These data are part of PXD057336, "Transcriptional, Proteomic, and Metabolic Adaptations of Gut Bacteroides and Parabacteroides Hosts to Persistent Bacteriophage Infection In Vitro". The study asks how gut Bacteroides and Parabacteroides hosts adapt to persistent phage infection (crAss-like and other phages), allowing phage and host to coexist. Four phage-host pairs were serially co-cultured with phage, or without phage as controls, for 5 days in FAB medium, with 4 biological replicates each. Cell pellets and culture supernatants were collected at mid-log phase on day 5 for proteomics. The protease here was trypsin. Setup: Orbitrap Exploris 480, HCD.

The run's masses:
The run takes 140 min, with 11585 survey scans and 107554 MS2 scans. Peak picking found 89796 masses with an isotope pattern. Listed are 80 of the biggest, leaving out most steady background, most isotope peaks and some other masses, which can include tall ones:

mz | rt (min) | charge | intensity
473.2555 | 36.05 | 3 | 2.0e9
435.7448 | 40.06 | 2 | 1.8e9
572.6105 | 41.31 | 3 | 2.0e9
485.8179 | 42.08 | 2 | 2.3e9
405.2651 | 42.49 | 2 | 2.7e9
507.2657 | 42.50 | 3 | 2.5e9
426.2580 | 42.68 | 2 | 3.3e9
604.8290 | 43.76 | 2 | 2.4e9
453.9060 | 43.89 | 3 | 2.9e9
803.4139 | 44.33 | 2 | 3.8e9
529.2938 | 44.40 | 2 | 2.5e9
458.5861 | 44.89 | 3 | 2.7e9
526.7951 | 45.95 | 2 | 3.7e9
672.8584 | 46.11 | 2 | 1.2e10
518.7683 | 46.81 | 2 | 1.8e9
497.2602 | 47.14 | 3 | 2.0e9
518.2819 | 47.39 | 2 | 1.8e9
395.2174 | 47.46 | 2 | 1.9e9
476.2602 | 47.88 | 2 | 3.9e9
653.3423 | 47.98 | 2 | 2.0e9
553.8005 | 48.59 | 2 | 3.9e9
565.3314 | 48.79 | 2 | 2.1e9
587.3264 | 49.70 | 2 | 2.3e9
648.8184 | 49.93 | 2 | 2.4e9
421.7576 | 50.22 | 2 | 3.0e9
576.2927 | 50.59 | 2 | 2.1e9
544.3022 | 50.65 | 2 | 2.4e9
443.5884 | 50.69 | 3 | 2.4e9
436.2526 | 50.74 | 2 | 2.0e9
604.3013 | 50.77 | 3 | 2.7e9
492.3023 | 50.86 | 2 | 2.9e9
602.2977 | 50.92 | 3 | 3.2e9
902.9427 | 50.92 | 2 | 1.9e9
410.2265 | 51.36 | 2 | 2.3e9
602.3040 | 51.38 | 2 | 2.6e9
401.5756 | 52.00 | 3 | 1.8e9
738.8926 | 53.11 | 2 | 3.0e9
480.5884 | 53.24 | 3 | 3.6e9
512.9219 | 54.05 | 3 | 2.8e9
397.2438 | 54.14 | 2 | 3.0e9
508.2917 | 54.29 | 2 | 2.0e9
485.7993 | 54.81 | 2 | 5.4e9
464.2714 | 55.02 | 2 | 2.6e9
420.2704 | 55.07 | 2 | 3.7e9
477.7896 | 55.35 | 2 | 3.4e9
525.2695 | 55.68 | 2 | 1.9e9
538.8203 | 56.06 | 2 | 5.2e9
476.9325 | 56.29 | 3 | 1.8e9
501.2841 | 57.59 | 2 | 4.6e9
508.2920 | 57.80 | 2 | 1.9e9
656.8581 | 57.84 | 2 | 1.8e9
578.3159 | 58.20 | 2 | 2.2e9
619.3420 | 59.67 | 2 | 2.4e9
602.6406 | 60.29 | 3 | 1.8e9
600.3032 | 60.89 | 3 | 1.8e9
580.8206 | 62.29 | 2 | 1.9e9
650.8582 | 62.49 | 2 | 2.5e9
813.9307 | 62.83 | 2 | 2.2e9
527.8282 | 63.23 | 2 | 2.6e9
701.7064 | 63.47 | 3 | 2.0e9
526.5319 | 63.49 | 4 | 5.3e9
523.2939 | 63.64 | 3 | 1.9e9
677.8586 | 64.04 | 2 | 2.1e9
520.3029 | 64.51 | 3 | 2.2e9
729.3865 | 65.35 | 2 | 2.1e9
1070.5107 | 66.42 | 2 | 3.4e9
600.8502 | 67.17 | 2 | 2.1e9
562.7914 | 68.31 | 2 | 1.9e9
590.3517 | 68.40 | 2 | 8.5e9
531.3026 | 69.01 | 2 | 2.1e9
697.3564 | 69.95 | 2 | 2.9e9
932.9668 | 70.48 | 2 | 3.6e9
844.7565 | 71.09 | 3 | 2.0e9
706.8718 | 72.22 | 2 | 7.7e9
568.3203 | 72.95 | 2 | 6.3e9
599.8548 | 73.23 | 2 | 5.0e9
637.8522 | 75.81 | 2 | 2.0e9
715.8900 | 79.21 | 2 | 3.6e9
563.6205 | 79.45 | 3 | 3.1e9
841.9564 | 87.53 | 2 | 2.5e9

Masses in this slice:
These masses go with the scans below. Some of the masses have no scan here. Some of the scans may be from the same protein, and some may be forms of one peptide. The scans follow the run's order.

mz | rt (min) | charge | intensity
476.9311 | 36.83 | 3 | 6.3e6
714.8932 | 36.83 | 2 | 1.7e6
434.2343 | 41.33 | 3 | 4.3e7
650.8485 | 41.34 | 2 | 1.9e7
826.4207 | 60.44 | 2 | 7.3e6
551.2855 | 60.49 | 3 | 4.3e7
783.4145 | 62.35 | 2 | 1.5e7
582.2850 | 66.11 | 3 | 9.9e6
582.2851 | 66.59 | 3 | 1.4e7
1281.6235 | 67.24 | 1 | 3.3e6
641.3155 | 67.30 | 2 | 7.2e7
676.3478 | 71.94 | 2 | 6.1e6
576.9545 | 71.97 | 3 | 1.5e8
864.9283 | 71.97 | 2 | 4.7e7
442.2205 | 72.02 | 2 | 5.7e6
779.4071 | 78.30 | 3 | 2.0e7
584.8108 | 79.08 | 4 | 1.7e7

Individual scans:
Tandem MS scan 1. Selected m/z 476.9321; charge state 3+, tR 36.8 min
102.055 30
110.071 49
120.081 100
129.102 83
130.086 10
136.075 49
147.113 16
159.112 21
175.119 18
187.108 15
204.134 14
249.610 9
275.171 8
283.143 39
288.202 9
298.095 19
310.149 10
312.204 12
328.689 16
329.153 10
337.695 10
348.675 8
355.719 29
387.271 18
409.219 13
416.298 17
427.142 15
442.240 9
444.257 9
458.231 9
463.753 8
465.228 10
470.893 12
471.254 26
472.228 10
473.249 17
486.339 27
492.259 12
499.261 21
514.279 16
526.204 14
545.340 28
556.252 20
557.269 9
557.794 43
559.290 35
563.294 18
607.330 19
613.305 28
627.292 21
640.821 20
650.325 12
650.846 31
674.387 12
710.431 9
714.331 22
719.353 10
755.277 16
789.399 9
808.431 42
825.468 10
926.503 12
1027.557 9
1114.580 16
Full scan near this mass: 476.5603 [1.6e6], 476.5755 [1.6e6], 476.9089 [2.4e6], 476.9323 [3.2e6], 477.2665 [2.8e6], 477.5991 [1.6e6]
Marked peaks: y1 +R 175.119, y2 +L 288.202, y3 +V 387.271, y4 +V 486.339, y5^2 +H 312.204, y6 +S 710.431, y6^2 355.719, y7 +D 825.468, y8 +T 926.503, y8^2 463.753, y9 +T 1027.557, y9^2 514.279, y10 +S 1114.580, y10^2 557.794, y11^2 +V 607.330, y12^2 +S 650.846, b7 719.353, b9^2 +SH 472.228, y7-NH3 808.431, precursor-NH3^3 471.254, Imm-H 110.071
Peptide: KSVSTTDSHVVLR
Match confidence: confident
From: PaaI family thioesterase (DWX27_18545, A0AAQ0LKD4, Bacteroides intestinalis)
Likely also present: RGDIGNTSAM[Oxidation]YAR (3+), giving y3 409.219, b4 442.240, b5 499.261, y4 556.252, b6 613.305, y5 627.292

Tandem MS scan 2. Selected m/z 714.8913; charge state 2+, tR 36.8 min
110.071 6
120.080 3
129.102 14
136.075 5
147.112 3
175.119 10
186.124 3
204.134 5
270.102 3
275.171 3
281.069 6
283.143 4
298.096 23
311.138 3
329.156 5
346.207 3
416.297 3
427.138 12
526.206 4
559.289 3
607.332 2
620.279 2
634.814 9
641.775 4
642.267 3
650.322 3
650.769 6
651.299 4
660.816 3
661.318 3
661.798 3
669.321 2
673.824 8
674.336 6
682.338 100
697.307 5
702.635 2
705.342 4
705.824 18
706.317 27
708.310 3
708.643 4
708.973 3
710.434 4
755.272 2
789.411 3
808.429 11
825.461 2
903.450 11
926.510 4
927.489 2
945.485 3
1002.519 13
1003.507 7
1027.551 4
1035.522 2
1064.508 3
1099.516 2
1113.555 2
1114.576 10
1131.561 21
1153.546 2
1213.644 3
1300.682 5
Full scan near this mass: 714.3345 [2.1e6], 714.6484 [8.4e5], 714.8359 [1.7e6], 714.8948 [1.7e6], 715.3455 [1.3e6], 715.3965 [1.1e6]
Same neutral mass as scan 1, at another charge and at about the same time. The peaks in common include scan 1's y1, y6, y7, y8, y9, y10 and y11^2.
Marked peaks: y1 +R 175.119, y6 710.434, y7 +D 825.461, y8 +T 926.510, y9 +T 1027.551, y10 +S 1114.576, y11 +V 1213.644, y11^2 607.332, y12 +S 1300.682, y7-NH3 808.429, Imm-H 110.071
Peptide: KSVSTTDSHVVLR
Match confidence: probable
From: PaaI family thioesterase (DWX27_18545, A0AAQ0LKD4, Bacteroides intestinalis)
Likely also present: FYATHPEHVAAGK (2+), giving y1 147.112, y2 204.134, y3 275.171, b2 311.138, y4 346.207, b5 620.279, y9 945.485, b10 1153.546

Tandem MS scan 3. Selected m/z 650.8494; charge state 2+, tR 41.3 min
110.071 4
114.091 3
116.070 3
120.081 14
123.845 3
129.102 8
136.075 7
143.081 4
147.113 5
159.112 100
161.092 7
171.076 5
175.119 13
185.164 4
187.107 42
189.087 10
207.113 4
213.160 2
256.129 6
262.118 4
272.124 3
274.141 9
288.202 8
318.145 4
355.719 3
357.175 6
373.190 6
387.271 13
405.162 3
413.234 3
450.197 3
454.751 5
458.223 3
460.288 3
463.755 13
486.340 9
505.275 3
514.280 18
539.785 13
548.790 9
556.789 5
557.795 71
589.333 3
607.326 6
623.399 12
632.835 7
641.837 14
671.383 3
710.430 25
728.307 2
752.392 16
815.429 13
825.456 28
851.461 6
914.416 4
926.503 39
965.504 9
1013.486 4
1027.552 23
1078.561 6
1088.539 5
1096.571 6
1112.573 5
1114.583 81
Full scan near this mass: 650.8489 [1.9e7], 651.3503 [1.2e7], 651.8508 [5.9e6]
Against scan 2, this peptide measures about 128.08 Da lighter. Shared peaks include that scan's y1, y6, y7, y8, y9, y10 and y11^2.
Marked peaks: y1 +R 175.119, y2 +L 288.202, y3 +V 387.271, y4 +V 486.340, y5 +H 623.399, y6 +S 710.430, y6^2 355.719, y7 +D 825.456, y7^2 413.234, y8 +T 926.503, y8^2 463.755, y9 +T 1027.552, y9^2 514.280, y10 +S 1114.583, y10^2 557.795, y11^2 +V 607.326, b2 +SV 187.107, b3 +S 274.141, b9 914.416, b10 +V 1013.486, y8-H2O^2 454.751, y9-H2O^2 505.275, y10-H2O 1096.571, y10-H2O^2 548.790, b3-H2O 256.129, b4-H2O 357.175, b5-H2O 458.223, a2 159.112, precursor-H2O^2 641.837, internal-ST-CO 161.092, internal-ST-H2O 171.076, internal-VL-CO 185.164, internal-ST 189.087, internal-VL 213.160, internal-STTD 405.162, Imm-H 110.071
Peptide: SVSTTDSHVVLR
Match confidence: confident
From: PaaI family thioesterase (DWX27_18545, A0AAQ0LKD4, Bacteroides intestinalis)

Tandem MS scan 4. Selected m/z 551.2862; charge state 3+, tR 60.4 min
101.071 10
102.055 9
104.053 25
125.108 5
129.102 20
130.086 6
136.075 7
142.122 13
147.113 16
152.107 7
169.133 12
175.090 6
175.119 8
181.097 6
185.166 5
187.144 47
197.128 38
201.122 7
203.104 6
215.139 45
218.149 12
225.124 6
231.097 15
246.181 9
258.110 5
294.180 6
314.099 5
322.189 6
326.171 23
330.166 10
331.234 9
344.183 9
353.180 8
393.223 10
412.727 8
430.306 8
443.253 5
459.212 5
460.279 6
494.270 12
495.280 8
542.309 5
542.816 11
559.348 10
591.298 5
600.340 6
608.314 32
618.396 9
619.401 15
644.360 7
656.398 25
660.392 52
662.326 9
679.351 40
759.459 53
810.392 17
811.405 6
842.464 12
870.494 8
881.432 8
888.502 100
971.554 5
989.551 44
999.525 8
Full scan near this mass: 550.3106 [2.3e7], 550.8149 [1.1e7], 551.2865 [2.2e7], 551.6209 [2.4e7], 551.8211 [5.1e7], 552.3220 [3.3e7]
Marked peaks: y1 +R 175.119, y2 +F 322.189, y3 +A 393.223, y4 +T 494.270, y5 +N 608.314, y6 +A 679.351, y7 +M 810.392, y8 +A 881.432, b8 842.464, y5-NH3 591.298, y6-NH3 662.326, b2-H2O 225.124, b8-H2O^2 412.727, a2 215.139, Imm-E 102.055, Imm-M 104.053
Peptide: IEKEGLTAMANTAFR
Match confidence: confident
From: Fumarate hydratase class I (DWX27_11400, A0AAQ0LSI1, Bacteroides intestinalis)
Likely also present: LTEVTEVLAK (2+), giving y1 147.113, y2 218.149, y3 331.234, b3 344.183, y5 559.348, y6 660.392, y7 759.459, y8 888.502, y9 989.551

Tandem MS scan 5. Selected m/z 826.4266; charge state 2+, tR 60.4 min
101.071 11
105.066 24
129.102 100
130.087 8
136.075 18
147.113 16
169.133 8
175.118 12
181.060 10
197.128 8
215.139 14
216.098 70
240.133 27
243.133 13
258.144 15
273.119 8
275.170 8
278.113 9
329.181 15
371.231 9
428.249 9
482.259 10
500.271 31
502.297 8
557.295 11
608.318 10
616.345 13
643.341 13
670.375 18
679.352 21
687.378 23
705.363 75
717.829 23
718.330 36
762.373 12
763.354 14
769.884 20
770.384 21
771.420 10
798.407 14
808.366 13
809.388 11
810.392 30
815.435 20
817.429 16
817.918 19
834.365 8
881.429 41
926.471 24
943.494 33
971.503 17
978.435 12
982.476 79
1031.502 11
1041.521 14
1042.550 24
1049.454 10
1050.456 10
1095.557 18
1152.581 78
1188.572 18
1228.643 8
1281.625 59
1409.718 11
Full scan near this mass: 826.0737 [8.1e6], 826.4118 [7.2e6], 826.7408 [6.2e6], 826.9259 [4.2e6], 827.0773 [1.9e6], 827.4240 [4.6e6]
The same neutral mass as scan 4, at another charge and at about the same time. Recurring here: that scan's y1, y5, y6, y7 and y8.
Marked peaks: y1 +R 175.118, y5 608.318, y6 +A 679.352, y7 +M 810.392, y8 +A 881.429, y9 +T 982.476, y10 +L 1095.557, y11 +G 1152.581, y12 +E 1281.625, y13 +K 1409.718, y13^2 705.363, y14^2 +E 769.884, b2 +IE 243.133, b3 +K 371.231, b4 +E 500.271, b5 +G 557.295, b6 +L 670.375, b7 +T 771.420, b4-H2O 482.259, a2 215.139, precursor-H2O^2 817.429, precursor-NH3^2 817.918, internal-EK-H2O 240.133, internal-EK 258.144, internal-KEGL 428.249, y14^2 13C 770.384
Peptide: IEKEGLTAMANTAFR
Match confidence: confident
From: Fumarate hydratase class I (DWX27_11400, A0AAQ0LSI1, Bacteroides intestinalis)
Likely also present: SQLSDKDM[Oxidation]QLSNAVQQANNLQK (3+), giving y1 147.113, b2 216.098, y2 275.170, b3 329.181, y4 502.297, y6 687.378, y7 815.435, y8 943.494, b9 1049.454

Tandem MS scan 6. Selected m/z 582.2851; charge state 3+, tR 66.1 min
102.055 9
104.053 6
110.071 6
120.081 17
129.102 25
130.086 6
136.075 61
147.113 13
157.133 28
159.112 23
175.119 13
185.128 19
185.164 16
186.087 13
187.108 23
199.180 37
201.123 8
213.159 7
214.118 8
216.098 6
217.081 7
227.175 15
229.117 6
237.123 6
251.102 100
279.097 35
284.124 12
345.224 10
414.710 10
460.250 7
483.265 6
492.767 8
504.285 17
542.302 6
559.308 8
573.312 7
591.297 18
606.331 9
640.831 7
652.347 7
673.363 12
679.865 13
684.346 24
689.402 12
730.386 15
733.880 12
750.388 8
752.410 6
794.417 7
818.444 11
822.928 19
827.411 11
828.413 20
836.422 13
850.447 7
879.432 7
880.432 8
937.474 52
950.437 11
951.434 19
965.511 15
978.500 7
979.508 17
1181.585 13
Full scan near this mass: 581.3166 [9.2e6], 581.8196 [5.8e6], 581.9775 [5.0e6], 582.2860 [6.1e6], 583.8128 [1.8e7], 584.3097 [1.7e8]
Marked peaks: y1 +K 147.113, y4 +PM[Oxidation]L 504.285, y6 +GK 689.402, y7 +E 818.444, y8 +F 965.511, y10 +SE 1181.585, y10^2 591.297, y11^2 +V 640.831, y12^2 +S 684.346, y13^2 +V 733.880, b2 +DY 279.097, y1-H2O 129.102, y1-NH3 130.086, y12-CH4SO^2 652.347, a2 251.102, Imm-E 102.055, Imm-M 104.053, Imm-F 120.081, Imm-Y 136.075
Peptide: DYVSVSEFEGKPM[Oxidation]LK
Match confidence: confident
From: Fumarate hydratase class I (DWX27_11400, A0AAQ0LSI1, Bacteroides intestinalis)

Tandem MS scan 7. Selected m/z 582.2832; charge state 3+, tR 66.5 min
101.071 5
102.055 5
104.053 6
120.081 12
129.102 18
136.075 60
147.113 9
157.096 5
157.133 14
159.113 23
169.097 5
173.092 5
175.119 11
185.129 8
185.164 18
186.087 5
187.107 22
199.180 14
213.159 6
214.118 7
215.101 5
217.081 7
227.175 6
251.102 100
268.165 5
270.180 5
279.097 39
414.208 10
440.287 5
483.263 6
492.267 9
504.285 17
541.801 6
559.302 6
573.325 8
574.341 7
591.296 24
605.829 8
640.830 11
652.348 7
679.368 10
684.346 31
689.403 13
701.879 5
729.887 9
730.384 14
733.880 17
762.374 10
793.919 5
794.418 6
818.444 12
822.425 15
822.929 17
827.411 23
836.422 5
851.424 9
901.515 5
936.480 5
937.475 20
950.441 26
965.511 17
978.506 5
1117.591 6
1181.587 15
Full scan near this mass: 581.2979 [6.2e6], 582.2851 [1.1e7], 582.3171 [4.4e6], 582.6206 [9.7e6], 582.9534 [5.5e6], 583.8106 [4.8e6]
Same precursor as scan 6 and at about the same time. The peaks in common include scan 6's y6, y7, y8, y10, y10^2, y11^2, y12^2 and y13^2.
Marked peaks: y1 +K 147.113, y4 +PM[Oxidation]L 504.285, y6 +GK 689.403, y7 +E 818.444, y8 +F 965.511, y8^2 483.263, y10 +SE 1181.587, y10^2 591.296, y11^2 +V 640.830, y12^2 +S 684.346, y13^2 +V 733.880, b2 +DY 279.097, y1-H2O 129.102, y4-CH4SO 440.287, y8-CH4SO 901.515, y10-CH4SO 1117.591, y12-CH4SO^2 652.348, y13-CH4SO^2 701.879, a2 251.102, internal-VS-CO 159.113, internal-VS-H2O 169.097, internal-VS 187.107, internal-SE 217.081, Imm-E 102.055, Imm-M 104.053, Imm-F 120.081, Imm-Y 136.075
Peptide: DYVSVSEFEGKPM[Oxidation]LK
Match confidence: probable
From: Fumarate hydratase class I (DWX27_11400, A0AAQ0LSI1, Bacteroides intestinalis)

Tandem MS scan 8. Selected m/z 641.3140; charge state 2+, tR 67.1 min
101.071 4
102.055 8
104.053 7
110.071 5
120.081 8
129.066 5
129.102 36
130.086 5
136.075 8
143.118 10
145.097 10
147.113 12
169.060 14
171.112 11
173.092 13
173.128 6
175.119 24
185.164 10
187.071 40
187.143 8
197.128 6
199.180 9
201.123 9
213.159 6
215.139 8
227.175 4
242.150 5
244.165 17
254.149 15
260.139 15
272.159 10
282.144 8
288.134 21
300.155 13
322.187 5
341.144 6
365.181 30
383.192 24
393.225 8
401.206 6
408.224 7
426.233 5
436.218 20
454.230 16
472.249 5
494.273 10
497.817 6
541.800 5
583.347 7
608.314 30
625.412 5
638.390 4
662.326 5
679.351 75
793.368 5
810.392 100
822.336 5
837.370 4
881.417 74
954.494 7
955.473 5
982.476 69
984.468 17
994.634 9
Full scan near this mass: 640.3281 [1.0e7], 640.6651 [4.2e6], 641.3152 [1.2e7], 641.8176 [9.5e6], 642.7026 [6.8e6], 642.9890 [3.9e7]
Relative to scan 4, this peptide measures about 370.22 Da lighter. The peaks in common include that scan's y1, y2, y3, y4, y5, y6 and y7.
Marked peaks: y1 +R 175.119, y2 +F 322.187, y3 +A 393.225, y4 +T 494.273, y5 +N 608.314, y6 +A 679.351, y7 +M 810.392, y9 +TA 982.476, b2 +EG 187.071, b3 +L 300.155, b4 +T 401.206, y6-NH3 662.326, y7-NH3 793.368, b2-H2O 169.060, b3-H2O 282.144, b4-H2O 383.192, b5-H2O 454.230, a1 102.055, a3 272.159, internal-GL-CO 143.118, internal-TA-CO 145.097, internal-GL 171.112, internal-TA 173.092, internal-LT-CO 187.143, internal-LT-H2O 197.128, internal-LT 215.139, Imm-M 104.053, Imm-F 120.081
Peptide: EGLTAMANTAFR
Match confidence: confident
From: Fumarate hydratase class I (DWX27_11400, A0AAQ0LSI1, Bacteroides intestinalis)

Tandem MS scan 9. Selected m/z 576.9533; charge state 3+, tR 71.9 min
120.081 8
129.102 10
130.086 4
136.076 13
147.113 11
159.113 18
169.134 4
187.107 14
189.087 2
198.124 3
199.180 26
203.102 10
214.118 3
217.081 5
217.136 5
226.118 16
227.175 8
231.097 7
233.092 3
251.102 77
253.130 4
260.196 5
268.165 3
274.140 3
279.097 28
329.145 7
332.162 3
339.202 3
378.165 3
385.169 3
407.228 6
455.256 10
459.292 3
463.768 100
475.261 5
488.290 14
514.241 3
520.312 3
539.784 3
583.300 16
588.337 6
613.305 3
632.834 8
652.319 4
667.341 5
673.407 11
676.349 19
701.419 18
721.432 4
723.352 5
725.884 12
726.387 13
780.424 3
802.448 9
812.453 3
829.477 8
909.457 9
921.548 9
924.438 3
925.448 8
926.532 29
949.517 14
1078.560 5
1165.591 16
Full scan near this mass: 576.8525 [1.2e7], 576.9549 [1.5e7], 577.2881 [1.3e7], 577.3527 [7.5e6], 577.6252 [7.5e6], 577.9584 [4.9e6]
Compared with scan 7, the neutral mass is about 15.99 Da lighter. Shared peaks include scan 7's b2 and y1. Moved by the same mass, divided by the ion's charge: scan 7's y4 to 488.290, y6 to 673.407, y7 to 802.448, y8 to 949.517, y8^2 to 475.261.
Marked peaks: y1 +K 147.113, y2 +L 260.196, y4 +PM 488.290, y6 +GK 673.407, y7 +E 802.448, y8 +F 949.517, y8^2 475.261, y9 +E 1078.560, y9^2 539.784, y10 +S 1165.591, y10^2 583.300, y11^2 +V 632.834, y12^2 +S 676.349, y13^2 +V 725.884, b2 +DY 279.097, b3 +V 378.165, y1-H2O 129.102, y1-NH3 130.086, y12-H2O^2 667.341, a2 251.102, internal-VS-CO 159.113, internal-VS 187.107, internal-SE-CO 189.087, internal-SE 217.081, internal-SVS 274.140, Imm-F 120.081, Imm-Y 136.076, y13^2 13C 726.387
Peptide: DYVSVSEFEGKPMLK
Match confidence: confident
From: Fumarate hydratase class I (DWX27_11400, A0AAQ0LSI1, Bacteroides intestinalis)
Likely also present: LLPQIEAQLK (2+), giving b2 227.175, y4 459.292, y5 588.337, y6 701.419, y7 829.477, y8 926.532

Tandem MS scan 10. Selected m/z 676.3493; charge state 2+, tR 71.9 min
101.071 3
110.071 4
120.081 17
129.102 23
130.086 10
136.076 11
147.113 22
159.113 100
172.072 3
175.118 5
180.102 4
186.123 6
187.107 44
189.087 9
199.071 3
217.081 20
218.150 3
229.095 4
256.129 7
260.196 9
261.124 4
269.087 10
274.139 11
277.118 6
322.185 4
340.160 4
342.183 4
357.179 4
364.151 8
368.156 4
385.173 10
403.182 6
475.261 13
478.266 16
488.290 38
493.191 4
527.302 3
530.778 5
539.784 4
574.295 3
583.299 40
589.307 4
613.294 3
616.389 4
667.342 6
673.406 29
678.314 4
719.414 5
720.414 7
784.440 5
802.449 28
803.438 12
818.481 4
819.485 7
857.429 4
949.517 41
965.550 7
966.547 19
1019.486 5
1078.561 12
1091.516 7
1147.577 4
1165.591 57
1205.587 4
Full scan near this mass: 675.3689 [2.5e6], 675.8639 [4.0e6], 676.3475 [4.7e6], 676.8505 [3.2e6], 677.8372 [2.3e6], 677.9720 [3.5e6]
Against scan 9, the neutral mass is about 377.15 Da lighter. The two peak together, so the shorter may have broken off the longer in the ion source. Recurring here: that scan's y6, y7, y8, y8^2, y9, y9^2, y10 and y10^2.
Marked peaks: y1 +K 147.113, y2 +L 260.196, y4 +PM 488.290, y5 +K 616.389, y6 +G 673.406, y7 +E 802.449, y8 +F 949.517, y8^2 475.261, y9 +E 1078.561, y9^2 539.784, y10 +S 1165.591, y10^2 583.299, b2 +SV 187.107, b3 +S 274.139, b4 +E 403.182, b11 1205.587, y1-H2O 129.102, y1-NH3 130.086, y7-H2O 784.440, y9-H2O^2 530.778, y10-H2O 1147.577, y10-H2O^2 574.295, b3-H2O 256.129, b4-H2O 385.173, a2 159.113, precursor-H2O^2 667.342, internal-GK 186.123, internal-SE-CO 189.087, internal-SE-H2O 199.071, internal-SE 217.081, internal-EF 277.118, internal-PML 342.183, internal-SEF 364.151, internal-SEFE 493.191, Imm-F 120.081
Peptide: SVSEFEGKPMLK
Match confidence: confident
From: Fumarate hydratase class I (DWX27_11400, A0AAQ0LSI1, Bacteroides intestinalis)

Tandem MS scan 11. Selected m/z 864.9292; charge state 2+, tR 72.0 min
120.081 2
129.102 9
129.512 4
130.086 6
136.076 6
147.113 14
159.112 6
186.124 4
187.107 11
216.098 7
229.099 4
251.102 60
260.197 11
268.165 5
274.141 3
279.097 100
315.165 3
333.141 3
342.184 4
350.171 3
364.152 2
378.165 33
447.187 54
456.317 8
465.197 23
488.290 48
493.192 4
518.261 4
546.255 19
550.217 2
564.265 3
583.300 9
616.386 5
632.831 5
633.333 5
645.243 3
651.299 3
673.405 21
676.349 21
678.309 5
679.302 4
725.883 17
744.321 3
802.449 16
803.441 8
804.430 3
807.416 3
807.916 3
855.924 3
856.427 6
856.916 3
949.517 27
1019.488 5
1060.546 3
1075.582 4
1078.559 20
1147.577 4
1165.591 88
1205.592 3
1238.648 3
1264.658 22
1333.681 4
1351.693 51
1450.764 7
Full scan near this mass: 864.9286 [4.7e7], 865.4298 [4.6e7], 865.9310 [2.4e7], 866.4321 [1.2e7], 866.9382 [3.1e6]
The same neutral mass as scan 9, at another charge and at about the same time. Shared peaks include scan 9's y7, y8, y9, y10, y10^2, y11^2, y12^2 and y13^2.
Marked peaks: y1 +K 147.113, y2 +L 260.197, y4 +PM 488.290, y5 +K 616.386, y6 +G 673.405, y7 +E 802.449, y8 +F 949.517, y9 +E 1078.559, y10 +S 1165.591, y10^2 583.300, y11 +V 1264.658, y11^2 632.831, y12 +S 1351.693, y12^2 676.349, y13 +V 1450.764, y13^2 725.883, y14^2 +Y 807.416, b2 +DY 279.097, b3 +V 378.165, b4 +S 465.197, b5 +V 564.265, b6 +S 651.299, y1-H2O 129.102, y1-NH3 130.086, y9-H2O 1060.546, y10-H2O 1147.577, y12-H2O 1333.681, b4-H2O 447.187, b5-H2O 546.255, a2 251.102, a3 350.171, precursor-H2O^2 855.924, internal-VS-CO 159.112, internal-GK 186.124, internal-VS 187.107, internal-PM 229.099, internal-SVS 274.141, internal-EGK 315.165, internal-PML 342.184, internal-SEF 364.152, internal-SEFE 493.192, Imm-F 120.081, Imm-Y 136.076, y11^2 13C 633.333, y14^2 13C 807.916
Peptide: DYVSVSEFEGKPMLK
Match confidence: confident
From: Fumarate hydratase class I (DWX27_11400, A0AAQ0LSI1, Bacteroides intestinalis)

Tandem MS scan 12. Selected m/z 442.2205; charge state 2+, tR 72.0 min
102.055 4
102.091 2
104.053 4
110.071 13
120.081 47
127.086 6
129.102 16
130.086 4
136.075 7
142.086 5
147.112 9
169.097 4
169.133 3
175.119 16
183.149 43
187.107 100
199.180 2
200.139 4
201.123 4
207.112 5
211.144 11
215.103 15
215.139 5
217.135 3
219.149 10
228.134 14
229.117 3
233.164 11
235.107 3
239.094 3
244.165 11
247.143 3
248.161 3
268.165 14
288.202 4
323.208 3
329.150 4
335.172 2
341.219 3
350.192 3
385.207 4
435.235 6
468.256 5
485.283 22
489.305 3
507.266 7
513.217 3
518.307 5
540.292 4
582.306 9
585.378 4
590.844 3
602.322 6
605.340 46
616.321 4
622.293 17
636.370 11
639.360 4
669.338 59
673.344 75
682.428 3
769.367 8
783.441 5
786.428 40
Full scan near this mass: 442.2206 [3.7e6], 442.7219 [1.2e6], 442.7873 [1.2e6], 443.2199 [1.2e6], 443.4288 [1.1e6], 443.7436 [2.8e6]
Marked peaks: y1 +R 175.119, y2 +L 288.202, y3 +M[Oxidation] 435.235, y4 +F 582.306, y5 +S 669.338, y5^2 335.172, b2 +DV 215.103, y4-CH4SO 518.307, y5-CH4SO 605.340, a2 187.107, Imm-M 104.053, Imm-F 120.081
Peptide: DVSFM[Oxidation]LR
Match confidence: confident
From: Fumarate hydratase class I (DWX27_11400, A0AAQ0LSI1, Bacteroides intestinalis)

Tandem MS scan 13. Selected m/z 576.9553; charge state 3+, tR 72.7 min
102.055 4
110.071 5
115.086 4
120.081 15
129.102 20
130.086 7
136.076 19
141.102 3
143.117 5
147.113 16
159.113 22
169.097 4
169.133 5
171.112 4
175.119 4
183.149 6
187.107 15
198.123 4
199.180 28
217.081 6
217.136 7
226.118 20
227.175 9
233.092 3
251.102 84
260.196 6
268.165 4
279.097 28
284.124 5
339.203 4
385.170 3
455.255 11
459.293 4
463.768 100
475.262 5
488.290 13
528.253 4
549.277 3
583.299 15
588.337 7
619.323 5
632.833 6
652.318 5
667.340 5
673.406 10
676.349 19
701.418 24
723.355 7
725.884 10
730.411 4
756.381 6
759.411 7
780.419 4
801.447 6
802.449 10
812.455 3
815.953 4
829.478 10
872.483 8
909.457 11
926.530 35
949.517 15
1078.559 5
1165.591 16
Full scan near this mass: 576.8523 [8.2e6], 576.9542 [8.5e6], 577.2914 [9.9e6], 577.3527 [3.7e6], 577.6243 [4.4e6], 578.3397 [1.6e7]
The same neutral mass as scan 11, in a different charge state. Recurring here: scan 11's y7, y8, y9, y10, y10^2, y11^2, y12^2 and y13^2.
Marked peaks: y1 +K 147.113, y2 +L 260.196, y4 +PM 488.290, y6 +GK 673.406, y7 +E 802.449, y8 +F 949.517, y8^2 475.262, y9 +E 1078.559, y10 +S 1165.591, y10^2 583.299, y11^2 +V 632.833, y12^2 +S 676.349, y13^2 +V 725.884, b2 +DY 279.097, y1-H2O 129.102, y1-NH3 130.086, y12-H2O^2 667.340, a2 251.102, Imm-E 102.055, Imm-F 120.081, Imm-Y 136.076
Peptide: DYVSVSEFEGKPMLK
Match confidence: confident
From: Fumarate hydratase class I (DWX27_11400, A0AAQ0LSI1, Bacteroides intestinalis)
Likely also present: LLPQIEAQLK (2+), giving b2 227.175, y4 459.293, y5 588.337, y6 701.418, y7 829.478, y8 926.530

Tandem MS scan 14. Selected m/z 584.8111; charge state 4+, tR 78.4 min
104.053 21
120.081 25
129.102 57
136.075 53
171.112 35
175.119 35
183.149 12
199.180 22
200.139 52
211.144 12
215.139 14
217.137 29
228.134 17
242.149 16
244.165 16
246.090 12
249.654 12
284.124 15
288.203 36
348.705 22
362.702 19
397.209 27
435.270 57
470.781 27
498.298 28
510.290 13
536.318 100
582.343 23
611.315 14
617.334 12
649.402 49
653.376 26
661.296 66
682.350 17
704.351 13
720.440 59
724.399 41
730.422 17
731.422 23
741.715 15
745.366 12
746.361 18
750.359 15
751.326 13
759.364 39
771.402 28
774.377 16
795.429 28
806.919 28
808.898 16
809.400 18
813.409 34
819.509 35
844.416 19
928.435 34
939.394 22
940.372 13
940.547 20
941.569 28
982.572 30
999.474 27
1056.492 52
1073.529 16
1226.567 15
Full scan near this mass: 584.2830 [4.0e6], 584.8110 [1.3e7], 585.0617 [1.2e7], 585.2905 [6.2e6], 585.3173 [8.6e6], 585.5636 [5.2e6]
Marked peaks: y1 +R 175.119, y2 +L 288.203, y3 +F 435.270, y4 +T 536.318, y5 +L 649.402, y6 +A 720.440, y7 +V 819.509, y8 +Y 982.572, y13^2 771.402, y14^2 +A 806.919, y19^3 741.715, b4 498.298, b4^2 249.654, b6 +PE 724.399, b6^2 362.702, b7 +A 795.429, b11 1226.567, b13^2 +KY 759.364, b14^2 +V 808.898, b15^2 +A 844.416, b13-H2O^2 750.359, a2 199.180, internal-LT 215.139, Imm-F 120.081, Imm-Y 136.075, b14^2 13C 809.400
Peptide: ILRDPEASDNDKYVALTFLR
Match confidence: confident
From: Fumarate hydratase class I (DWX27_11400, A0AAQ0LSI1, Bacteroides intestinalis)
Likely also present: LGADC[Carbamidomethyl]AFFIR (2+), giving b2 171.112, b3 242.149, y4 582.343, y5 653.376, y6 813.409, y7 928.435, y8 999.474, y9 1056.492

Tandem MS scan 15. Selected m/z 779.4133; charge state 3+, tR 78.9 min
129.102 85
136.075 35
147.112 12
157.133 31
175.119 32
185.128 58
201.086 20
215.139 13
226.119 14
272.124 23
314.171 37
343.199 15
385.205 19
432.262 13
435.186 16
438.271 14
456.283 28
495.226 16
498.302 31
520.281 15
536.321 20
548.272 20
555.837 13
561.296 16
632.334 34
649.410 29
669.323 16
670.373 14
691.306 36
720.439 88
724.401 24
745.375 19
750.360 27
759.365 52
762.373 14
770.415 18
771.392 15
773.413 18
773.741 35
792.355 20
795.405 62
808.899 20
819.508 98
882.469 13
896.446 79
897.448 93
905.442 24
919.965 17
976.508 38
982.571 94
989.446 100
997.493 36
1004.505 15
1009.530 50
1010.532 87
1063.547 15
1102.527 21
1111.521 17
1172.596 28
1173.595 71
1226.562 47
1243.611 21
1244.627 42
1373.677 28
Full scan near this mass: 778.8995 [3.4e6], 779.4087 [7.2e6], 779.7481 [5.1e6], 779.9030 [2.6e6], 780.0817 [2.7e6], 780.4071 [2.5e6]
Same neutral mass as scan 14, in a different charge state. Shared peaks include scan 14's b11, b13^2, b14^2, y1, y4, y6, y7 and y8.
Marked peaks: y1 +R 175.119, y4 +TFL 536.321, y6 +AL 720.439, y7 +V 819.508, y8 +Y 982.571, y9^2 +K 555.837, y11^2 +ND 670.373, y16^2 919.965, b4 498.302, b6 +PE 724.401, b8 +AS 882.469, b9 +D 997.493, b11 +ND 1226.562, b13^2 +KY 759.365, b14^2 +V 808.899, b12-NH3^2 669.323, b13-H2O^2 750.360, precursor-H2O^3 773.413, precursor-NH3^3 773.741, Imm-Y 136.075
Peptide: ILRDPEASDNDKYVALTFLR
Match confidence: confident
From: Fumarate hydratase class I (DWX27_11400, A0AAQ0LSI1, Bacteroides intestinalis)
Likely also present: IAEAYLTYAEASVR (2+), giving b2 185.128, b3 314.171, b4 385.205, b5 548.272, y5 561.296, y6 632.334, y8 896.446, y9 1009.530, y10 1172.596

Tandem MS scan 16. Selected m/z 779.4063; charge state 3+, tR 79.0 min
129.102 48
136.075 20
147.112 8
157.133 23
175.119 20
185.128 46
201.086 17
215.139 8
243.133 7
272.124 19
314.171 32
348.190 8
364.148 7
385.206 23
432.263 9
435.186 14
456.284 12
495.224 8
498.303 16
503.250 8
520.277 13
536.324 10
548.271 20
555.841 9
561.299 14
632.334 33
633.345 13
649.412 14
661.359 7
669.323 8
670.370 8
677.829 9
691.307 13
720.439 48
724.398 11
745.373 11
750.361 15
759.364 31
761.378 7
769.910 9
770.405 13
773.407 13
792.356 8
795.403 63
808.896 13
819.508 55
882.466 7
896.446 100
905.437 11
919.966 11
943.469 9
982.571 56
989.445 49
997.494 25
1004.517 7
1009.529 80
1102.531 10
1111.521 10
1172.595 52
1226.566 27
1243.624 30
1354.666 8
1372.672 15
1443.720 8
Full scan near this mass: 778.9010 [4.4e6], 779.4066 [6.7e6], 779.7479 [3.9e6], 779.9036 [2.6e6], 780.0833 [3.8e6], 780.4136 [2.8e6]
Same neutral mass as scan 14, in a different charge state. The peaks in common include scan 14's b6, b11, b13^2, b14^2, y1, y6, y7 and y8.
Marked peaks: y1 +R 175.119, y6 720.439, y7 +V 819.508, y8 +Y 982.571, y9^2 +K 555.841, y11^2 +ND 670.370, y16^2 919.966, b4 498.303, b6 +PE 724.398, b8 +AS 882.466, b9 +D 997.494, b11 +ND 1226.566, b12 +K 1354.666, b12^2 677.829, b13^2 +Y 759.364, b14^2 +V 808.896, b12-NH3^2 669.323, b13-H2O^2 750.361, precursor-H2O^3 773.407, Imm-Y 136.075
Peptide: ILRDPEASDNDKYVALTFLR
Match confidence: probable
From: Fumarate hydratase class I (DWX27_11400, A0AAQ0LSI1, Bacteroides intestinalis)
Likely also present: IAEAYLTYAEASVR (2+), giving b2 185.128, b3 314.171, b4 385.206, b5 548.271, y5 561.299, y6 632.334, b6 661.359, y7 795.403, y8 896.446, y9 1009.529, y10 1172.595, y11 1243.624, y12 1372.672

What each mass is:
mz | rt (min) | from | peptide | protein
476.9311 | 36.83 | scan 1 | KSVSTTDSHVVLR | PaaI family thioesterase (A0AAQ0LKD4)
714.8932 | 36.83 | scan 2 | KSVSTTDSHVVLR | PaaI family thioesterase (A0AAQ0LKD4)
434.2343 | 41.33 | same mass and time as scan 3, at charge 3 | SVSTTDSHVVLR | PaaI family thioesterase (A0AAQ0LKD4)
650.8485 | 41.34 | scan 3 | SVSTTDSHVVLR | PaaI family thioesterase (A0AAQ0LKD4)
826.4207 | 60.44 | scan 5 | IEKEGLTAMANTAFR | Fumarate hydratase class I (A0AAQ0LSI1)
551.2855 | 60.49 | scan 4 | IEKEGLTAMANTAFR | Fumarate hydratase class I (A0AAQ0LSI1)
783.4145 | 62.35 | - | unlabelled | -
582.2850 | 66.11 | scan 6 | DYVSVSEFEGKPM[Oxidation]LK | Fumarate hydratase class I (A0AAQ0LSI1)
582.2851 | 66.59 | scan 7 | DYVSVSEFEGKPM[Oxidation]LK | Fumarate hydratase class I (A0AAQ0LSI1)
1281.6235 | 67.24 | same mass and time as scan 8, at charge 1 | EGLTAMANTAFR | Fumarate hydratase class I (A0AAQ0LSI1)
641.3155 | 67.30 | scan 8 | EGLTAMANTAFR | Fumarate hydratase class I (A0AAQ0LSI1)
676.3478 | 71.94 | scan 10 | SVSEFEGKPMLK | Fumarate hydratase class I (A0AAQ0LSI1)
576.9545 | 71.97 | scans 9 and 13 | DYVSVSEFEGKPMLK | Fumarate hydratase class I (A0AAQ0LSI1)
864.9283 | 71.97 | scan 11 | DYVSVSEFEGKPMLK | Fumarate hydratase class I (A0AAQ0LSI1)
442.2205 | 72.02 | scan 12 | DVSFM[Oxidation]LR | Fumarate hydratase class I (A0AAQ0LSI1)
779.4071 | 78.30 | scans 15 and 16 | ILRDPEASDNDKYVALTFLR | Fumarate hydratase class I (A0AAQ0LSI1)
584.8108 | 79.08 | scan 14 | ILRDPEASDNDKYVALTFLR | Fumarate hydratase class I (A0AAQ0LSI1)

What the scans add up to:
- Scans 1, 2 and 3: 2 peptides of PaaI family thioesterase (DWX27_18545, A0AAQ0LKD4, Bacteroides intestinalis). These scans cover residues 91-103 of its 163 residues.
- Scans 4, 5, 6, 7, 8, 9, 10, 11, 12, 13, 14, 15 and 16: 6 peptides of Fumarate hydratase class I (DWX27_11400, A0AAQ0LSI1, Bacteroides intestinalis). These scans cover residues 28-64 and 74-93 of its 546 residues.